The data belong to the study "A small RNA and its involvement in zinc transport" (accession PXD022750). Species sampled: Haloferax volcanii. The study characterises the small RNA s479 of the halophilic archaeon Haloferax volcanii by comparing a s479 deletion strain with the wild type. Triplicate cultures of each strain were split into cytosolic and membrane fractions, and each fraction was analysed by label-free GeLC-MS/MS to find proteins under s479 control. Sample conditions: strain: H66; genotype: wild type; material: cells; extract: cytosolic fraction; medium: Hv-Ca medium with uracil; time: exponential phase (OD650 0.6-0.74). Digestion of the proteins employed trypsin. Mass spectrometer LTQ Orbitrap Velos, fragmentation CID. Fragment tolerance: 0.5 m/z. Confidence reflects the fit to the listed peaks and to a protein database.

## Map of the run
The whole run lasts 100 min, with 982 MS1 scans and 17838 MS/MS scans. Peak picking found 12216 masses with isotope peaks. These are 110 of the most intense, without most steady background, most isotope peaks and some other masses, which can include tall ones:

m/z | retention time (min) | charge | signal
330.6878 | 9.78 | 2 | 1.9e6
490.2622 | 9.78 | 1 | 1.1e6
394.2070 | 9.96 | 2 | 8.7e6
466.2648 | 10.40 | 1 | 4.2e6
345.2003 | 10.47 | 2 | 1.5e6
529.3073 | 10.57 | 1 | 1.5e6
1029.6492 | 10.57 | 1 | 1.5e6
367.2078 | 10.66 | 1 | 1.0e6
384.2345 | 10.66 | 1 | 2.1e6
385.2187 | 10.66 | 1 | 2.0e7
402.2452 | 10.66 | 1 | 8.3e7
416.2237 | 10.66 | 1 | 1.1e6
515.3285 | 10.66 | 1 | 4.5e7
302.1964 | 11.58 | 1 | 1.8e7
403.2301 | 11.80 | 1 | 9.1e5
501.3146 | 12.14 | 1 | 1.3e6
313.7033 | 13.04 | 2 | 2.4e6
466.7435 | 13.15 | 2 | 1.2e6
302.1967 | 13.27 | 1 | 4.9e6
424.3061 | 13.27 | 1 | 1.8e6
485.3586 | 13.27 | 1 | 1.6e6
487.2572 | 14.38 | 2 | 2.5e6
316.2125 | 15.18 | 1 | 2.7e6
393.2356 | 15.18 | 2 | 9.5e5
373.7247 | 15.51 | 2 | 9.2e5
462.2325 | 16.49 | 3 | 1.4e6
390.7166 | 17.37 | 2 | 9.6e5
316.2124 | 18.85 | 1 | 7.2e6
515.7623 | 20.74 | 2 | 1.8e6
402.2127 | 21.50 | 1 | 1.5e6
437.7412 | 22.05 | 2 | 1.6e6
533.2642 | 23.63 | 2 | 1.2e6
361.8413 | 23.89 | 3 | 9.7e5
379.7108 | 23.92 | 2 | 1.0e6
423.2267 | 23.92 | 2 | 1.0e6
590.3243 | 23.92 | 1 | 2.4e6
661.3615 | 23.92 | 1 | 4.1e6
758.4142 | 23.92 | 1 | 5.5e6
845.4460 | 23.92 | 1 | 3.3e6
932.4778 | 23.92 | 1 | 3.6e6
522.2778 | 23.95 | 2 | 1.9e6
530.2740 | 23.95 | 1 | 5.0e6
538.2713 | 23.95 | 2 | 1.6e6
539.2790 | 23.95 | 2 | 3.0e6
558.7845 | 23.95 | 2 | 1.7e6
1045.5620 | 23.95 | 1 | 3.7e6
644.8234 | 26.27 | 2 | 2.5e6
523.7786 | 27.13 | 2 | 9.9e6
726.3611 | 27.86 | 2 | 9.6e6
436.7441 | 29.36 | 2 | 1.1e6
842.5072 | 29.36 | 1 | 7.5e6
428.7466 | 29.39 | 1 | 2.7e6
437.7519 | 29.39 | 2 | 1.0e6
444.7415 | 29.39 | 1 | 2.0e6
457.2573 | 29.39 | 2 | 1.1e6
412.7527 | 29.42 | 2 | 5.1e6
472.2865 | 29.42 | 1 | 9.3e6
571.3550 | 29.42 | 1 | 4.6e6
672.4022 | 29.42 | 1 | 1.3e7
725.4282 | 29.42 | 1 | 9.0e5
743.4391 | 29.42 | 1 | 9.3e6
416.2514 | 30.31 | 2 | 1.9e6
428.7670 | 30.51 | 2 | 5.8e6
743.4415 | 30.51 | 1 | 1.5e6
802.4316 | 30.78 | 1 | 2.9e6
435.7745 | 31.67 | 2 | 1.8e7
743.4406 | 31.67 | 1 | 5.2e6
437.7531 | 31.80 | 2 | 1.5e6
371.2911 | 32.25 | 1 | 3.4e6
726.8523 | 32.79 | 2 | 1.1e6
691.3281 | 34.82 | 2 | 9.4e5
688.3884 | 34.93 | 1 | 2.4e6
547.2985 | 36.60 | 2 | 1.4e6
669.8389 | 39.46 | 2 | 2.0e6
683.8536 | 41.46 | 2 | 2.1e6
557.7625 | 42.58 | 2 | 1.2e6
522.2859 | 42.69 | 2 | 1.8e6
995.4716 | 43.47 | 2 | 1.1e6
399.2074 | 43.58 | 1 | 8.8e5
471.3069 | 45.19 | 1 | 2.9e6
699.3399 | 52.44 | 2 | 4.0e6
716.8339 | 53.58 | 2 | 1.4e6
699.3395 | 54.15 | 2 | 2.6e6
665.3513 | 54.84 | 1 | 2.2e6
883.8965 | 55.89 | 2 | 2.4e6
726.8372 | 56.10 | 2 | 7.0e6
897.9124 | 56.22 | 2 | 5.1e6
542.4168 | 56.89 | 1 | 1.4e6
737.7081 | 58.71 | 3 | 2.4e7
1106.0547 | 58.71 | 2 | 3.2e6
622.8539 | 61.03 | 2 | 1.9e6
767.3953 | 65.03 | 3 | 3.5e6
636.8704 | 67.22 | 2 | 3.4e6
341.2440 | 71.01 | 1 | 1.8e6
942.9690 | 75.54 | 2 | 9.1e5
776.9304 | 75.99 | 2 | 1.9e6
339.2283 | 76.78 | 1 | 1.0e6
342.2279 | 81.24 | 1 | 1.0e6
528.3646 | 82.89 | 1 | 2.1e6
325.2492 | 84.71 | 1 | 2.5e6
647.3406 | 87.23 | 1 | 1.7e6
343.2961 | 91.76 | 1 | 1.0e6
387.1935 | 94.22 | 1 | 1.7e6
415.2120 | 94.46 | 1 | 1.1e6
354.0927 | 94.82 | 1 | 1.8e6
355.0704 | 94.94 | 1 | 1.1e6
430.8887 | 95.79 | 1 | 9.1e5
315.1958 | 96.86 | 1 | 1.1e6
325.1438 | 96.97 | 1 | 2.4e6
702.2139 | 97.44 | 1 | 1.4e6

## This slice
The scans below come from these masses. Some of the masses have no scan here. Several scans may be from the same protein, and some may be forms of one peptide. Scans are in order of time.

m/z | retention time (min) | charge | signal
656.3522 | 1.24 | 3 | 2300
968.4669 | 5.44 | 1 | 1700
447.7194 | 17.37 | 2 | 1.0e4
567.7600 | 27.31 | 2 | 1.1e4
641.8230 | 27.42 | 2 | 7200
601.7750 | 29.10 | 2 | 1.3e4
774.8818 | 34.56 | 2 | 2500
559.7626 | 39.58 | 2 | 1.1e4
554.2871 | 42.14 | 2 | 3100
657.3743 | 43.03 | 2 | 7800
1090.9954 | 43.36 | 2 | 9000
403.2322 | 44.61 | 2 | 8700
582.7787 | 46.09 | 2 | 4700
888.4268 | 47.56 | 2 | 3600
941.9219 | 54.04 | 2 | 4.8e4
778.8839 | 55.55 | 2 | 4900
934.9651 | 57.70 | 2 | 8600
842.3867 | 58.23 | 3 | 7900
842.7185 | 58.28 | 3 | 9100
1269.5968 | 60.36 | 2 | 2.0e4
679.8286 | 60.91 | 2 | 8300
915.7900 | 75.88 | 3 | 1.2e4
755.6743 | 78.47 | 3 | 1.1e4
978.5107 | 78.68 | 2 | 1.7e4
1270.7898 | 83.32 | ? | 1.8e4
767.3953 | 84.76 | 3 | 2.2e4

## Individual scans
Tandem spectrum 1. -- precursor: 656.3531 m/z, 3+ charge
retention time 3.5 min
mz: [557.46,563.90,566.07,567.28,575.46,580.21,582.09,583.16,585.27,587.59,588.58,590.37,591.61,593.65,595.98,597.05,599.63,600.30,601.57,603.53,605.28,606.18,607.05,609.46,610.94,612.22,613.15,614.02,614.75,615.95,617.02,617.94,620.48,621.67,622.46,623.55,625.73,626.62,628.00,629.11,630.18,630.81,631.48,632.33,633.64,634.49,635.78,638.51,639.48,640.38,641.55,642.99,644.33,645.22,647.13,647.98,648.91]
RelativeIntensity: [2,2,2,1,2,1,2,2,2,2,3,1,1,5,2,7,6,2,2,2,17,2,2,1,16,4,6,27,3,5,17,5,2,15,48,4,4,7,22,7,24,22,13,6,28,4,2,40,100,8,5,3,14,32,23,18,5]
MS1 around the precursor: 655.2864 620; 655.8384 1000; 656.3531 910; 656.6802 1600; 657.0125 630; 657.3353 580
Interpretation: unidentified

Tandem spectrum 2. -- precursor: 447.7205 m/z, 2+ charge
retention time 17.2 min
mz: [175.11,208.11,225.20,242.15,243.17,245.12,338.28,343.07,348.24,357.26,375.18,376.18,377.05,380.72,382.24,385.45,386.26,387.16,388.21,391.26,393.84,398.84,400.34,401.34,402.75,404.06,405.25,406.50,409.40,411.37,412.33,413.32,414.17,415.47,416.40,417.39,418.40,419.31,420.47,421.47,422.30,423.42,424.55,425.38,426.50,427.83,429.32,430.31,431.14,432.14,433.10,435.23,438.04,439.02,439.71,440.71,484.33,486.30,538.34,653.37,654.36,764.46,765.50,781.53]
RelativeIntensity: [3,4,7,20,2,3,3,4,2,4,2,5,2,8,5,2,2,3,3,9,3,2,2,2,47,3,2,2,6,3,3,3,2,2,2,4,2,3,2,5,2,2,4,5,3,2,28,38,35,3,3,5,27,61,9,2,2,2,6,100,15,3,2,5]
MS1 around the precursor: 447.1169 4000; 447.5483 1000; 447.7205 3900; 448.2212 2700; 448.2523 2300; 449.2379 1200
Interpretation: LQDEAYR
ID confidence: very strong, 99%
Protein: IclR family transcriptional regulator (JK351_18205, A0A8T5C5E6)
Annotated peaks:
653.37: y5
439.02: precursor-H2O^2
242.15: b2
654.36: y5+i
391.26: y3-H2O or y6^2
225.20: b2-NH3
409.40: y3
538.34: y4
357.26: b3
764.46: y6-NH3
338.28: y2
175.11: y1
486.30: b4
765.50: y6-NH3+i

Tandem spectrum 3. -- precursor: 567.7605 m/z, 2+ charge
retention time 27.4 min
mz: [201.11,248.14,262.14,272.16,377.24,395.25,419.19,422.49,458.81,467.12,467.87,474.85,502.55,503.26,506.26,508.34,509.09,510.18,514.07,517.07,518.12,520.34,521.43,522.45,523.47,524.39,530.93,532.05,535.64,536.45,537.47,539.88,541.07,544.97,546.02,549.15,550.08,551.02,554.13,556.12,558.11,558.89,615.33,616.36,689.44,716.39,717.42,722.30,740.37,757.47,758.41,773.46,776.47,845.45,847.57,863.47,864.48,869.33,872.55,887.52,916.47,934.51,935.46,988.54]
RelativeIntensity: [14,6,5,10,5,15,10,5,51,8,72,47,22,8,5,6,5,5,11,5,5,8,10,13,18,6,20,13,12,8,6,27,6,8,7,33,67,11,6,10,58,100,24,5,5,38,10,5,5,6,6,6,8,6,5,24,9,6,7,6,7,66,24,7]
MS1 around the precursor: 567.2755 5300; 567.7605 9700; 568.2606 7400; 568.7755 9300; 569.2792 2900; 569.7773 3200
Interpretation: AEAM(ox)TGYFTK
ID confidence: very strong, 99%
Protein: NH(3)-dependent NAD(+) synthetase (nadE, A0A384KQE0)
Annotated peaks:
558.89: precursor-H2O^2
467.87: y8^2
934.51: y8
716.39: y6
615.33: y5
935.46: y8+i
863.47: y7
395.25: y3
201.11: b2
717.42: y6+i
419.19: b4
272.16: b3
864.48: y7+i
520.34: b5
988.54: b9
916.47: y8-H2O
248.14: y2
887.52: b8
869.33: b8-H2O
845.45: y7-H2O
377.24: y3-H2O
740.37: b7
616.36: y5+i
722.30: b7-H2O

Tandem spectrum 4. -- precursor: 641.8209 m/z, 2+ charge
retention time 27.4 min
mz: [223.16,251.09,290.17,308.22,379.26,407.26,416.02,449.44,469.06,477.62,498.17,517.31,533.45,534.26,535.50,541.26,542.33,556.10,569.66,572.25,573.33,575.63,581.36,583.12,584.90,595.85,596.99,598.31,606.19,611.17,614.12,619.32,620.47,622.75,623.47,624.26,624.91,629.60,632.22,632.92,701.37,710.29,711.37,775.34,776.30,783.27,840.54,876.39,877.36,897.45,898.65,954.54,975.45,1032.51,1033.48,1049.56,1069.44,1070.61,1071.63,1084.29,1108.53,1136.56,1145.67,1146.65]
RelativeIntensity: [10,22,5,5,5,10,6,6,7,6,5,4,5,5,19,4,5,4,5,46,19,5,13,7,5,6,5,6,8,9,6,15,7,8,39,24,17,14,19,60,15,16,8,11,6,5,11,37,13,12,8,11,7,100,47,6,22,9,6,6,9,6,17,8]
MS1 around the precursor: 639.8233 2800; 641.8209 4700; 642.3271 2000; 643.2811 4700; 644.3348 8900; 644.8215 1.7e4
Interpretation: HLGVTEEQVDR
ID confidence: very strong, 99%
Protein: NH(3)-dependent NAD(+) synthetase (nadE, A0A384KQE0)
Annotated peaks:
1032.51: y9
632.92: precursor-H2O^2
1033.48: y9+i
876.39: y7
251.09: b2
1145.67: y10
619.32: b6-H2O
775.34: y6
407.26: b4
223.16: a2
1108.53: b10
1146.65: y10+i
620.47: b6-H2O+i
776.30: y6+i
379.26: a4
308.22: b3
517.31: y4

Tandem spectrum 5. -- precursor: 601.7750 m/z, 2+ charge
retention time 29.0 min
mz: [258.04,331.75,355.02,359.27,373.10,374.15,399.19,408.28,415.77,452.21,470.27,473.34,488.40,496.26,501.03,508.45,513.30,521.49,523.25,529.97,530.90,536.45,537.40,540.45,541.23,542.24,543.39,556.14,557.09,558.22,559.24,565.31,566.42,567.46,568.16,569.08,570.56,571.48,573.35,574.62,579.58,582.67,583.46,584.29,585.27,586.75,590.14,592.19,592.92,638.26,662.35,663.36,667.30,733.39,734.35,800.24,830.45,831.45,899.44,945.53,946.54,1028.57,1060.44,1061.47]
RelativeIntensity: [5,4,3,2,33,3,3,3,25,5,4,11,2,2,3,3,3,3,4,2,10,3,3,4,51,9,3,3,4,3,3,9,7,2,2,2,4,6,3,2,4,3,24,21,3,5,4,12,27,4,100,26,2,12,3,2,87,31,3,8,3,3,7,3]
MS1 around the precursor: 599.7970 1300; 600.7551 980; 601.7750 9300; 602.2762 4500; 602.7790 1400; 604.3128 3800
Interpretation: AADDPAPGGFER
ID confidence: very strong, 99%
Protein: Anthranilate synthase component 1 (trpE, P33975)
Annotated peaks:
662.35: y6
830.45: y8
541.23: b6
373.10: b4
831.45: y8+i
592.92: precursor-H2O^2
663.36: y6+i
415.77: y8^2
733.39: y7
473.34: y9^2
530.90: y10^2
542.24: b6+i
565.31: y5
945.53: y9
1060.44: y10
452.21: b5-H2O
258.04: b3
470.27: b5
523.25: b6-H2O
638.26: b7
1061.47: y10+i
899.44: b10
374.15: b4+i
946.54: y9+i
1028.57: b11
513.30: a6
667.30: a8

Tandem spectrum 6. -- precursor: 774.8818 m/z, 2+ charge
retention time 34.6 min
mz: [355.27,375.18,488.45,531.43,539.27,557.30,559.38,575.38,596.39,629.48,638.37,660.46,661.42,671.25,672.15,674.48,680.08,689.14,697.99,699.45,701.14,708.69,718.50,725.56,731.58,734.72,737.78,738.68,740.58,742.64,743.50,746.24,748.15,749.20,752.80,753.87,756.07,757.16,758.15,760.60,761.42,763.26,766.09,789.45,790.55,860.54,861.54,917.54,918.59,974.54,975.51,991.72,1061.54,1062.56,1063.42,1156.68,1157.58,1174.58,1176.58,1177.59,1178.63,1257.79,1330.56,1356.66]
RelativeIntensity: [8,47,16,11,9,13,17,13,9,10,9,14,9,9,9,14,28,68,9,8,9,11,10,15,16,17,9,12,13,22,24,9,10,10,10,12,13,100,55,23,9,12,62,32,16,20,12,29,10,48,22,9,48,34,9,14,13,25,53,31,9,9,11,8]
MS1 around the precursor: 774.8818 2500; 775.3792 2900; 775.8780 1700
Interpretation: TATVDSGGADDAITVR
ID confidence: very strong, 99%
Protein: Anthranilate synthase component 1 (trpE, P33975)
Annotated peaks:
689.14: y14^2
766.09: precursor-H2O^2
1176.58: y12
1061.54: y11
974.54: y10
375.18: y3
1062.56: y11+i
789.45: y7
1177.59: y12+i
917.54: y9
1174.58: b13
975.51: y10+i
860.54: y8
559.38: y5
488.45: y4
790.55: y7+i
674.48: y6
557.30: b6-H2O
575.38: b6
861.54: y8+i
531.43: y11^2
918.59: y9+i
638.37: y13^2
671.25: b8-H2O
355.27: b4-H2O
1356.66: b15-H2O

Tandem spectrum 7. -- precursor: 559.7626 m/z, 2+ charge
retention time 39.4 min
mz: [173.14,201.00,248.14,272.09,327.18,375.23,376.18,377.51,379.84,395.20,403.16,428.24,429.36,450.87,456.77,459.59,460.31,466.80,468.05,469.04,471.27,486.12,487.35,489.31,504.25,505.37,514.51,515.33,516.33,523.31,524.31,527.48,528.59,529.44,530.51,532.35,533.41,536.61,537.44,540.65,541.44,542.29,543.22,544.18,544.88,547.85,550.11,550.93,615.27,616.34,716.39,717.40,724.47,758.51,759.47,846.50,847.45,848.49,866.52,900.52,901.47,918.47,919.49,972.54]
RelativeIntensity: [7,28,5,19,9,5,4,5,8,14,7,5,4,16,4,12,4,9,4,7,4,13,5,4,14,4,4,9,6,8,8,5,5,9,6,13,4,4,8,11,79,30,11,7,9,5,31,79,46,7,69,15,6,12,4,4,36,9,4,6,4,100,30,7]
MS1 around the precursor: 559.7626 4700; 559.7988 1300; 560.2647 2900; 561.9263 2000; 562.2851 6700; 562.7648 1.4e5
Relative to scan 3, the neutral mass is about 16.00 Da lighter. The peaks in common include that scan's b2, b3, y2, y3, y5 and y6. Shifted by that mass: that scan's b4 to 403.16, b5 to 504.25, b9 to 972.54, y7 to 847.45, y8 to 918.47.
Interpretation: AEAMTGYFTK
ID confidence: very strong, 99%
Protein: NH(3)-dependent NAD(+) synthetase (nadE, A0A384KQE0)
Annotated peaks:
918.47: y8
550.93: precursor-H2O^2
716.39: y6
615.27: y5
847.45: y7
919.49: y8+i
201.00: b2
272.09: b3
450.87: y8-H2O^2
717.40: y6+i
504.25: b5
395.20: y3
486.12: b5-H2O
459.59: y8^2
515.33: y9-H2O^2
848.49: y7+i
173.14: a2
403.16: b4
972.54: b9
616.34: y5+i
900.52: y8-H2O
248.14: y2
375.23: a4
505.37: b5+i

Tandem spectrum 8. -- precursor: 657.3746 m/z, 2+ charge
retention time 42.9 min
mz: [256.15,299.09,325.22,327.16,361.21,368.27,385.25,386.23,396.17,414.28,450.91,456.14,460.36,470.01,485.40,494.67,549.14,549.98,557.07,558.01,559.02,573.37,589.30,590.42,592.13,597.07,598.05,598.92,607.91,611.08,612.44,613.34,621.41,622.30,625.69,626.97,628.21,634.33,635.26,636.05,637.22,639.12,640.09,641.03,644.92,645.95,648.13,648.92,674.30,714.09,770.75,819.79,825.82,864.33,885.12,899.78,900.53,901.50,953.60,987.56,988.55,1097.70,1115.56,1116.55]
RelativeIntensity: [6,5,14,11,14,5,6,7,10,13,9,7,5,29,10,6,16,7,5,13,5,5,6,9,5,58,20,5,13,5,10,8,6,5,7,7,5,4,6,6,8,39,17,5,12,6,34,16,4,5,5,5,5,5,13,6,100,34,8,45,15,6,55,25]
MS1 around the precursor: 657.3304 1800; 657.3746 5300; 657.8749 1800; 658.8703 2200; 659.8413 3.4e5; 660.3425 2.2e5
Interpretation: VVGASPETLVSVR
ID confidence: very strong, 99%
Protein: Anthranilate synthase component 1 (trpE, P33975)
Annotated peaks:
900.53: y8
1115.56: y11
987.56: y9
648.13: precursor-H2O^2
901.50: y8+i
1116.55: y11+i
988.55: y9+i
361.21: y3
607.91: y12^2
414.28: b5
327.16: b4
485.40: y9-H2O^2
396.17: b5-H2O
450.91: y8^2
953.60: b10
386.23: a5
460.36: y4
573.37: y5

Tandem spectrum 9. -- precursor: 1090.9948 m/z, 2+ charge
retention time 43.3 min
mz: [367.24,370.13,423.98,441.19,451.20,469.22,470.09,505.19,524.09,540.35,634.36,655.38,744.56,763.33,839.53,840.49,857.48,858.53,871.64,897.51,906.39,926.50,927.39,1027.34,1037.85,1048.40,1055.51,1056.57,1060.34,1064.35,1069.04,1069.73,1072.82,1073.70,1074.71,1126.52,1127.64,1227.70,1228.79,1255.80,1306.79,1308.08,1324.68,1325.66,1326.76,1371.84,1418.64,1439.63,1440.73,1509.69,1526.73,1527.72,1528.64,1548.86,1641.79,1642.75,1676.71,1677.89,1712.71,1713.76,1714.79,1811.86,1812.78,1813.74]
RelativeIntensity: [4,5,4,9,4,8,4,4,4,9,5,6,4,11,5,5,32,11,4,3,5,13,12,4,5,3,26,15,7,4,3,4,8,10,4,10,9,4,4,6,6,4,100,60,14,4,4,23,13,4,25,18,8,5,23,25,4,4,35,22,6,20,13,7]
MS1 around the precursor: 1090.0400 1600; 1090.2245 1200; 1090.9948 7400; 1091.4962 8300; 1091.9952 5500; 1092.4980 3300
Interpretation: AGAGIVADSDPTAEYEETEQK
ID confidence: very strong, 99%
Protein: Anthranilate synthase component 1 (trpE, P33975)
Annotated peaks:
1324.68: y11
1325.66: y11+i
1712.71: y15
857.48: b10
1055.51: y8 or b12
1526.73: y13
1642.75: y14+i
1641.79: y14
1439.63: y12
1713.76: y15+i
1811.86: y16
1527.72: y13+i
926.50: y7
1440.73: y12+i
1812.78: y16+i
763.33: y6
858.53: b10+i
1126.52: y9
540.35: b7
441.19: a6
469.22: b6
1255.80: b14
655.38: b8
634.36: y5
906.39: y16^2
839.53: b10-H2O
370.13: b5
1677.89: b17+i
1676.71: b17
1509.69: y13-NH3
505.19: y4
451.20: b6-H2O
1418.64: b15
897.51: y16-H2O^2

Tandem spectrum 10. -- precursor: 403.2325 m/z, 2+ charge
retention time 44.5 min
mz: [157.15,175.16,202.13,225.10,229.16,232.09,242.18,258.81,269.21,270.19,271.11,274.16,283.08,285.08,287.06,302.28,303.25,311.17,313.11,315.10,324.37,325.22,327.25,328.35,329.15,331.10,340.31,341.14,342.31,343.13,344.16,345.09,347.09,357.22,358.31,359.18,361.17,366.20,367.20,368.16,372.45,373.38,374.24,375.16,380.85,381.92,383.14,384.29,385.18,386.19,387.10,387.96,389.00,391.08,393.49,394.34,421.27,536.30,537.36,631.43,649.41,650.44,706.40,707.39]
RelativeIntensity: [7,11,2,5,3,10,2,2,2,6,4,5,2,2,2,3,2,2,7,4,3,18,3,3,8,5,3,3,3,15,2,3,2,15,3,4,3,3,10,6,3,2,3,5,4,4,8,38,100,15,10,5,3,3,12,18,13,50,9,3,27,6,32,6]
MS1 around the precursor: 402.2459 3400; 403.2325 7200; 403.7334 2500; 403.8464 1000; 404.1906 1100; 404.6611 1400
Interpretation: VGIDFVR
ID confidence: very strong, 99%
Protein: DUF502 domain-containing protein (FQA18_15840, A0A558G7L2)
Annotated peaks:
385.18: b4
536.30: y4
706.40: y6
649.41: y5
325.22: y5^2
394.34: precursor-H2O^2
386.19: b4+i
357.22: a4
421.27: y3
175.16: y1
367.20: b4-H2O
537.36: y4+i
270.19: b3
707.39: y6+i
650.44: y5+i
274.16: y2
242.18: a3

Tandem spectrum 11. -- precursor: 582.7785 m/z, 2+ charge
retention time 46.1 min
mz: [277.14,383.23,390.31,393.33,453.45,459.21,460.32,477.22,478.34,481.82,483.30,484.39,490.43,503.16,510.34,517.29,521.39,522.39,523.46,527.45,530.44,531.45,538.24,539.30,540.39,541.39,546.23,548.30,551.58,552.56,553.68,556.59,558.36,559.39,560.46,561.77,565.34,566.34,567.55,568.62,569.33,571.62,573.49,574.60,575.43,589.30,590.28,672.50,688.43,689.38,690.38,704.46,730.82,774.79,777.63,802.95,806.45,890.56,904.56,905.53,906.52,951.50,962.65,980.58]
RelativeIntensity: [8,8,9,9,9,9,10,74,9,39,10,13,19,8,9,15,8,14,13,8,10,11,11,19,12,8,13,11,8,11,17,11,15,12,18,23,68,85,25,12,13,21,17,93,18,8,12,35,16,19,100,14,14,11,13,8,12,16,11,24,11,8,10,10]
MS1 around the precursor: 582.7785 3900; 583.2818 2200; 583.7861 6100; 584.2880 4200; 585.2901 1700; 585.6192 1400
Interpretation: (ac)-MSESPLRM(ox)R
ID confidence: strong, 90%
Other candidates: (ac)-M(ox)SESPLRMR (very weak, 5%)
Protein: Uncharacterized protein (HVO_0657, D4GSR7)
Annotated peaks, assuming the first:
477.22: b4
688.43: y5
904.56: y7
460.32: y3-H2O
390.31: b3
459.21: b4-H2O

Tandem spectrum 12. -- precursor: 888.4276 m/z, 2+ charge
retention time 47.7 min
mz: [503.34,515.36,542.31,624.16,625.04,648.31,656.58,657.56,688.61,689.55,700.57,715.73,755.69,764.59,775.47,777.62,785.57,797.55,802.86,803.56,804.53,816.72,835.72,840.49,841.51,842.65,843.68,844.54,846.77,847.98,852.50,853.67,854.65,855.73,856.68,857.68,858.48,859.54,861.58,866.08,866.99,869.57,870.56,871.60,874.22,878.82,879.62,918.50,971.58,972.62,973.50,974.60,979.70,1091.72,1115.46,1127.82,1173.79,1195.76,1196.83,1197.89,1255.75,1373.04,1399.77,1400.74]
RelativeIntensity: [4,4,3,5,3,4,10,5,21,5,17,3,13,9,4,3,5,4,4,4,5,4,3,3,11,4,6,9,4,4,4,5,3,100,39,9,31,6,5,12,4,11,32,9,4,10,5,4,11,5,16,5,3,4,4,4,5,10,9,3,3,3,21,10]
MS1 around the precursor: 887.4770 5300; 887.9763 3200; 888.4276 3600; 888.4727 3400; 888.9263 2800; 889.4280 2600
Interpretation: TFQPESLDPEEVQTR
ID confidence: very strong, 99%
Protein: Glutaredoxin (FQA18_14590, A0A558G854)
Annotated peaks:
858.48: y7
1399.77: y12
700.57: y12^2
973.50: y8
755.69: y13-H2O^2
841.51: y7-NH3
1400.74: y12+i
764.59: y13^2
859.54: y7+i
974.60: y8+i
803.56: b7
775.47: a7
918.50: b8
503.34: y4
842.65: y7-NH3+i
840.49: y7-H2O

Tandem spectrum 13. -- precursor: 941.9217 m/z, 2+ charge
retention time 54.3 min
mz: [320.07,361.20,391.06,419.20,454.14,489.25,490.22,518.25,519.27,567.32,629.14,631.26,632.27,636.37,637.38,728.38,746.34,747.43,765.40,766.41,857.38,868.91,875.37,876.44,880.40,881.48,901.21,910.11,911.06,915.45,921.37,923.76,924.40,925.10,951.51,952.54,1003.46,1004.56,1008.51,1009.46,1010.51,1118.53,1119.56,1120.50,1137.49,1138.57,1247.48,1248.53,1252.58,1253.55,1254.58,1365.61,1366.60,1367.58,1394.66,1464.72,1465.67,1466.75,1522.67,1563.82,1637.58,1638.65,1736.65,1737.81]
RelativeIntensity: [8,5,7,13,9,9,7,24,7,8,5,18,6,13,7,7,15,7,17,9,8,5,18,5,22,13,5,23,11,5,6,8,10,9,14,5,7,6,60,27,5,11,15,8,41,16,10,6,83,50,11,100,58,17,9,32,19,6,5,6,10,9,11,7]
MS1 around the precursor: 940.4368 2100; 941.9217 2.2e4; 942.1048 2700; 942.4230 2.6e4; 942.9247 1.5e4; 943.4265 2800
Interpretation: M(ox)GDVVLDEGADEFQDVK
ID confidence: very strong, 99%
Protein: DUF502 domain-containing protein (FQA18_15840, A0A558G7L2)
Annotated peaks:
1365.61: y12
1252.58: y11
1008.51: y9
1366.60: y12+i
1253.55: y11+i
1137.49: y10
1464.72: y13
1009.46: y9+i
518.25: b5
880.40: y7
1465.67: y13+i
631.26: b6
875.37: b8
765.40: y6
1138.57: y10+i
746.34: b7
1119.56: y10-H2O
951.51: y8
419.20: b4
636.37: y5
881.48: y7+i
1736.65: b16
1118.53: b11
1247.48: b12
1637.58: b15
489.25: y4
1638.65: b15+i
766.41: y6+i
1394.66: b13
320.07: b3
857.38: b8-H2O
728.38: b7-H2O
1737.81: b16+i
637.38: y5+i
391.06: a4
1003.46: b10
519.27: b5+i
1563.82: y14
1248.53: b12+i
632.27: b6+i
915.45: b9-NH3
952.54: y8+i
876.44: b8+i
361.20: y3
1522.67: b14

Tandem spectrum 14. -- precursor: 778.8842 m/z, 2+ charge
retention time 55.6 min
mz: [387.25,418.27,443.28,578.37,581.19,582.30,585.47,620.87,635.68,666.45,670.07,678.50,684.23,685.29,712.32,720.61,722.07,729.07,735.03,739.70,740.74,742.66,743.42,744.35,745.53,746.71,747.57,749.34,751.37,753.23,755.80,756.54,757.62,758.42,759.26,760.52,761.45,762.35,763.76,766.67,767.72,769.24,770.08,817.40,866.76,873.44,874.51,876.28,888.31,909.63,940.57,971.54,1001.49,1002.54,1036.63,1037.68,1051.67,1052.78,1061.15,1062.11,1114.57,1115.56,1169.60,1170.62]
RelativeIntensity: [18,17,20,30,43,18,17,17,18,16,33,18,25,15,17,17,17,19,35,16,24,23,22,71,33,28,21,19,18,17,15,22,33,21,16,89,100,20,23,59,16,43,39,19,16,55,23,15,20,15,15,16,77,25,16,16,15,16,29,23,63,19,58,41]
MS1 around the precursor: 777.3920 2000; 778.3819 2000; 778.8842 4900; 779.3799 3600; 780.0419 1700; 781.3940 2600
Interpretation: LSEILQEYYQDR
ID confidence: very strong, 99%
Protein: Recombinase RecA (FQA18_13205, A0A558G8W9)
Annotated peaks:
1001.49: y7
744.35: y5
1114.57: y8
873.44: y6
581.19: y4
745.53: y5+i
1002.54: y7+i
874.51: y6+i
443.28: b4
1115.56: y8+i
582.30: y4+i
418.27: y3
666.45: b6-H2O

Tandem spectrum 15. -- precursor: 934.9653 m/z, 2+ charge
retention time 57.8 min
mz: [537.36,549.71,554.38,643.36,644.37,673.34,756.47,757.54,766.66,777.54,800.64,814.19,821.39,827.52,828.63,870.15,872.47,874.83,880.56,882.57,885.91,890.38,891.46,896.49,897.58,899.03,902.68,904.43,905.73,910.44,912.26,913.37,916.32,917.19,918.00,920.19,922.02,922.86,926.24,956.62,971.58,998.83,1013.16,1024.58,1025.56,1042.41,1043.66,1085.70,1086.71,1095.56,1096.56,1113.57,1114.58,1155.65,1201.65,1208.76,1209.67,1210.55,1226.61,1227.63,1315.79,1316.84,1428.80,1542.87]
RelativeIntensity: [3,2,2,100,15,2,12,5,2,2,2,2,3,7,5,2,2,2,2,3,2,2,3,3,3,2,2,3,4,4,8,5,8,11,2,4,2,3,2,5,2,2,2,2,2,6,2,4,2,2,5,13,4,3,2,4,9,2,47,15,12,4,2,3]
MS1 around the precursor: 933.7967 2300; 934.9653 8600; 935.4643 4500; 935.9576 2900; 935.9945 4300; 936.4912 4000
Interpretation: ALAANIDDEEALPEELR
ID confidence: very strong, 99%
Protein: Large ribosomal subunit protein uL10 (rpl10, P41198)
Annotated peaks:
643.36: y5
1226.61: b12
644.37: y5+i
1227.63: b12+i
1113.57: b11
1315.79: y11
756.47: y6
1209.67: b12-NH3
827.52: y7
1042.41: b10
757.54: y6+i
1096.56: b11-NH3
956.62: y8
1114.58: b11+i
1316.84: y11+i
1208.76: b12-H2O
537.36: b6-NH3
896.49: b9-NH3
1542.87: y13
1210.55: b12-NH3+i
1428.80: y12
554.38: b6
1025.56: b10-NH3
1095.56: b11-H2O
1024.58: b10-H2O

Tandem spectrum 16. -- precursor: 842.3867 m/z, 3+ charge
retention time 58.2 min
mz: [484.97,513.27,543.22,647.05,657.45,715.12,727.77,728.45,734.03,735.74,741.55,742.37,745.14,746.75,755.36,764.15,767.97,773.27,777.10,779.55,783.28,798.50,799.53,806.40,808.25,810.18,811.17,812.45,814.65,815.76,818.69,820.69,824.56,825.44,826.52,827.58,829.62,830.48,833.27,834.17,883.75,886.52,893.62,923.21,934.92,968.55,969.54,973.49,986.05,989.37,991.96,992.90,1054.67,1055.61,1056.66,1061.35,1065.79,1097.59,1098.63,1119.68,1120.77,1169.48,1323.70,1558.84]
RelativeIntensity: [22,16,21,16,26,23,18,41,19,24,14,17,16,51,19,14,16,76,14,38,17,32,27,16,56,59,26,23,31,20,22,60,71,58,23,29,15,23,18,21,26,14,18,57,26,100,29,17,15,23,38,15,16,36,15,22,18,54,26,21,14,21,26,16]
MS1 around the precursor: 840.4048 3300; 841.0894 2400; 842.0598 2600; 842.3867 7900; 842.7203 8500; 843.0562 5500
Interpretation: VGIPGEDAGDDAPEFSPDVNPEAAR
ID confidence: strong, 90%
Protein: DUF7322 domain-containing protein (JK351_14045, A0A8T5D0M8)
Annotated peaks:
968.55: y9
808.25: y15^2
1097.59: b12
779.55: b16^2
991.96: b20^2
1055.61: y10
969.54: y9+i
934.92: b19^2
1098.63: b12+i
657.45: y6
1323.70: b14
715.12: y13^2
484.97: y9^2
1056.66: y10+i
741.55: y14-H2O^2

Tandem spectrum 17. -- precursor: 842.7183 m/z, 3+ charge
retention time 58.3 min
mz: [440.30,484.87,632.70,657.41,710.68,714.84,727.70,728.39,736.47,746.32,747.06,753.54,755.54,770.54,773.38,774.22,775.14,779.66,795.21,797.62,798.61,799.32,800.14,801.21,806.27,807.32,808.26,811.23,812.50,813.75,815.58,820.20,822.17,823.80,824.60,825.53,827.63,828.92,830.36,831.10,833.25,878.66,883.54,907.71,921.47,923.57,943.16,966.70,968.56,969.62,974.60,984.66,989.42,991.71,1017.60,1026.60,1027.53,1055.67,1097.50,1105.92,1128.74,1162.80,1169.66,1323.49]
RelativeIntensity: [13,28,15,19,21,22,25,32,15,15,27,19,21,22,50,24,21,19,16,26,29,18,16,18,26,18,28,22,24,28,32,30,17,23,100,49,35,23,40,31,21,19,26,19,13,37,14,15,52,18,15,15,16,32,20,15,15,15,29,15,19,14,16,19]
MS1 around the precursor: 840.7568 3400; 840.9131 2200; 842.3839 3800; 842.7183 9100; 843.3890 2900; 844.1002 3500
Interpretation: VGIPGEDAGDDAPEFSPDVNPEAAR isolated at M+1
ID confidence: moderate, 80%
Protein: DUF7322 domain-containing protein (JK351_14045, A0A8T5D0M8), if the peptide is right
Annotated peaks:
968.56: y9
827.63: b17^2
991.71: b20^2
1097.50: b12
484.87: y9^2
808.26: y15^2
714.84: y13^2
770.54: b16-H2O^2
1128.74: y22^2
657.41: y6
1323.49: b14
779.66: b16^2
969.62: y9+i
1055.67: y10
1026.60: b11

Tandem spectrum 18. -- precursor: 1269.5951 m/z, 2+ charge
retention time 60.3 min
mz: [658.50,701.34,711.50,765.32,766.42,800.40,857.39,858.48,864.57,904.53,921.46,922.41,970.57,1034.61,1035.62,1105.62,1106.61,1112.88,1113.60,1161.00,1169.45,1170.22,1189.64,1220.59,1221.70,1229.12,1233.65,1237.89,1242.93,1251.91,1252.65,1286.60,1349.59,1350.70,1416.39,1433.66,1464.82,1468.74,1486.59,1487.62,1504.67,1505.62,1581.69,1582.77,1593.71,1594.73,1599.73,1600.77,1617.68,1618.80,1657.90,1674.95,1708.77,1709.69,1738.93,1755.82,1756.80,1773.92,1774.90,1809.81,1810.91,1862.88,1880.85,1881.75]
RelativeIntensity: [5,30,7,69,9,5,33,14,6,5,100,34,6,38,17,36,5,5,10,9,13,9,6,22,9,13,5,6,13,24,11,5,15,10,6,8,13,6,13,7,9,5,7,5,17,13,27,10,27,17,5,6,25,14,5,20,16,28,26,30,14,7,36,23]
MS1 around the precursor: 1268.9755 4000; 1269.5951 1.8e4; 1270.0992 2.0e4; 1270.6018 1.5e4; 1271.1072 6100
Interpretation: SILTSGVATDEDEDALGVNM(ox)SELR
ID confidence: very strong, 99%
Protein: DUF502 domain-containing protein (FQA18_15840, A0A558G7L2)
Annotated peaks:
921.46: y8
765.32: y6
1034.61: y9
1880.85: y17
1105.62: y10
922.41: y8+i
1809.81: y16
1773.92: b18
1599.73: b16-H2O
1617.68: b16
1774.90: b18+i
1708.77: y15
1881.75: y17+i
1220.59: y11
1755.82: b18-H2O
1035.62: y9+i
1593.71: y14
1618.80: b16+i
1756.80: b18-H2O+i
1349.59: y12
1810.91: y16+i
1709.69: y15+i
1464.82: y13
1594.73: y14+i
1486.59: b15-H2O
1350.70: y12+i
1600.77: b16-H2O+i
766.42: y6+i
1504.67: b15
1221.70: y11+i
1433.66: b14
1862.88: y17-H2O
711.50: b8-H2O
1487.62: b15-H2O+i
1189.64: b12
1674.95: b17
864.57: y7
1112.88: y21^2
658.50: b7
1106.61: y10+i
1505.62: b15+i
904.53: y8-NH3

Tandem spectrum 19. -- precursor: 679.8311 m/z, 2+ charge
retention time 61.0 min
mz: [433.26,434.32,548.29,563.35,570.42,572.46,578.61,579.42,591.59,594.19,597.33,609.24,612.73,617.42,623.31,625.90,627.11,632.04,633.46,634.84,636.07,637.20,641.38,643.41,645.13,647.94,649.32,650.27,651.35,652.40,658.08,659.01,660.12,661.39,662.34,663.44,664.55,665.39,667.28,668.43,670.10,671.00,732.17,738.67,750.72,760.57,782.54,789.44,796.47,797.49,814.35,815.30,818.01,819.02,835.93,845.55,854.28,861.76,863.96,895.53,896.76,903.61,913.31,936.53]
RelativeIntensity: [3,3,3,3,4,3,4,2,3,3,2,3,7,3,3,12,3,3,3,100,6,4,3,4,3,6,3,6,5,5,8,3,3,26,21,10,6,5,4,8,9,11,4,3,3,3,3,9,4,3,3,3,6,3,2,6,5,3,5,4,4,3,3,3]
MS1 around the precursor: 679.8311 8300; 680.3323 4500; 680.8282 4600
Interpretation: SDYGFLLESAEK
ID confidence: very weak, 25%
Protein: Anthranilate synthase component 1 (trpE, P33975), if the peptide is right
Annotated peaks:
671.00: precursor-H2O^2
789.44: y7
796.47: b7
936.53: y8
563.35: y5
434.32: y4

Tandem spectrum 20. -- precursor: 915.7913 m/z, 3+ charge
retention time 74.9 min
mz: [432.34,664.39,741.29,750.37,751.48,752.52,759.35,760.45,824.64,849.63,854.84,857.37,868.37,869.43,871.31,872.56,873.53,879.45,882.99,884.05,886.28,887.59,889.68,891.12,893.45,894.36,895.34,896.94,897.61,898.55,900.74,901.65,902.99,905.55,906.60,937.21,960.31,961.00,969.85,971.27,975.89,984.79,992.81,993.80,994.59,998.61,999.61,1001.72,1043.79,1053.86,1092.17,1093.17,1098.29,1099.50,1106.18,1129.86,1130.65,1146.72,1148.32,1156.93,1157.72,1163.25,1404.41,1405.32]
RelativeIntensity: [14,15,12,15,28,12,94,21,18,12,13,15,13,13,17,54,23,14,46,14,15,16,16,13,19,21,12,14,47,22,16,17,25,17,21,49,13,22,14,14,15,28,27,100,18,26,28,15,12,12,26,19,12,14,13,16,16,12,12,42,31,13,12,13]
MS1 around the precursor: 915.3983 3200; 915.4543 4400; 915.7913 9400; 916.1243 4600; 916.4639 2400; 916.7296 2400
Interpretation: unidentified

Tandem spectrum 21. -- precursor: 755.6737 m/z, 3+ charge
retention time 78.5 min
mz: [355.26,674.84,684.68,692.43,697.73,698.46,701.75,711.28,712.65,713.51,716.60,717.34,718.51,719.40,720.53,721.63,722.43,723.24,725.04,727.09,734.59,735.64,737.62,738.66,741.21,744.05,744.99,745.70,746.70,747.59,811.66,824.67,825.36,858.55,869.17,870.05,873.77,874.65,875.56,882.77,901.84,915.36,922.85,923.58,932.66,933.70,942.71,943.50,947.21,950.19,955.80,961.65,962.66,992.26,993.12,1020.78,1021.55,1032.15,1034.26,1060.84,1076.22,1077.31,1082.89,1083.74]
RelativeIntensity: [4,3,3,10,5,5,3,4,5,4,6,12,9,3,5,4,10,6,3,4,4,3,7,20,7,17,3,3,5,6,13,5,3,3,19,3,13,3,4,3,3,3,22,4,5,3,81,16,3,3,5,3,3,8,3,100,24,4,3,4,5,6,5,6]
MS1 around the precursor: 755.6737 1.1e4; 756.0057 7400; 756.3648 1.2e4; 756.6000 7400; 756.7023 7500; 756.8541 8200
Interpretation: unidentified

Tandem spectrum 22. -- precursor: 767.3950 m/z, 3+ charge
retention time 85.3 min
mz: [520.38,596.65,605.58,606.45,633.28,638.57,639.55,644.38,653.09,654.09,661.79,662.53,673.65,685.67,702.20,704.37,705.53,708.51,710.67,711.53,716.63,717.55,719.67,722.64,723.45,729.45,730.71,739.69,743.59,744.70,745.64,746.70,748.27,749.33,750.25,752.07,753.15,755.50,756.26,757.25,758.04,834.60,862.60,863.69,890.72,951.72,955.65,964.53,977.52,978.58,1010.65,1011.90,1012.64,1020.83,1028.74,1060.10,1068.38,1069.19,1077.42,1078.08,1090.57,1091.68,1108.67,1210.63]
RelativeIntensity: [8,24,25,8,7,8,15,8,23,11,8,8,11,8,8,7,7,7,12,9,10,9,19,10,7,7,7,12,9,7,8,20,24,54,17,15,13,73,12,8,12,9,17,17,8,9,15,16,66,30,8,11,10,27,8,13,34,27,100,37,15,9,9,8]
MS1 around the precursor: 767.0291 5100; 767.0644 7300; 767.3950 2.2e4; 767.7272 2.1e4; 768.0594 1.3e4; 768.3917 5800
Interpretation: unknown

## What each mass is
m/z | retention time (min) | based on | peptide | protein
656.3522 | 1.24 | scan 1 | no label | -
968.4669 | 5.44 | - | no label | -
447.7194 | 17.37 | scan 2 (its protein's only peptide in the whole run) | LQDEAYR | IclR family transcriptional regulator (A0A8T5C5E6) (rests on one peptide)
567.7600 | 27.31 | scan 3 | AEAM(ox)TGYFTK | nadE
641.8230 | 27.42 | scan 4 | HLGVTEEQVDR | nadE
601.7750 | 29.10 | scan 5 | AADDPAPGGFER | trpE
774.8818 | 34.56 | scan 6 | TATVDSGGADDAITVR | trpE
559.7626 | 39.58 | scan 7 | AEAMTGYFTK | nadE
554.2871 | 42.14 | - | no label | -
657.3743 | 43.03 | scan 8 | VVGASPETLVSVR | trpE
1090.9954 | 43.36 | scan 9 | AGAGIVADSDPTAEYEETEQK | trpE
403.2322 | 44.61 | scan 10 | VGIDFVR | DUF502 domain-containing protein (A0A558G7L2)
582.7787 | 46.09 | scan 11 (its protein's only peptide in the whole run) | (ac)-MSESPLRM(ox)R (site uncertain) | Uncharacterized protein (D4GSR7) (rests on one peptide)
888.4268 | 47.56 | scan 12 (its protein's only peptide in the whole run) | TFQPESLDPEEVQTR | Glutaredoxin (A0A558G854) (rests on one peptide)
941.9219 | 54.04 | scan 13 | M(ox)GDVVLDEGADEFQDVK | DUF502 domain-containing protein (A0A558G7L2)
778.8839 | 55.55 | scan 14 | LSEILQEYYQDR | Recombinase RecA (A0A558G8W9)
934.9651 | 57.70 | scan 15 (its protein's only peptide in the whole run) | ALAANIDDEEALPEELR | rpl10 (rests on one peptide)
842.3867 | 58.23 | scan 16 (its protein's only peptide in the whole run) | VGIPGEDAGDDAPEFSPDVNPEAAR | DUF7322 domain-containing protein (A0A8T5D0M8) (rests on one peptide)
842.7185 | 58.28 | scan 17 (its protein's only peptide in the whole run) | VGIPGEDAGDDAPEFSPDVNPEAAR isolated at M+1 (uncertain) | DUF7322 domain-containing protein (A0A8T5D0M8), if the peptide is right (rests on one peptide)
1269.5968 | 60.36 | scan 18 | SILTSGVATDEDEDALGVNM(ox)SELR | DUF502 domain-containing protein (A0A558G7L2)
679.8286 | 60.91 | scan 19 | SDYGFLLESAEK (only a guess) | trpE, if the peptide is right
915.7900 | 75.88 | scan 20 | no label | -
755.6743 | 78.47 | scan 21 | no label | -
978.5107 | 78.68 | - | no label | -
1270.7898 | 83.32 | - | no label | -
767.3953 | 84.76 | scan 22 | no label | -

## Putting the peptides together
- Scans 3, 4 and 7: 2 peptides of NH(3)-dependent NAD(+) synthetase (nadE, A0A384KQE0). These scans cover residues 156-165 and 243-253 of its 276 residues.
- Scans 5, 6, 8 and 9: 4 peptides of Anthranilate synthase component 1 (trpE, P33975). These scans cover residues 228-239, 309-321 and 468-504 of its 524 residues. Scan 19 may belong here too.
- Scans 10, 13 and 18: 3 peptides of DUF502 domain-containing protein (FQA18_15840, A0A558G7L2). These scans cover residues 37-43, 136-152 and 222-245 of its 267 residues.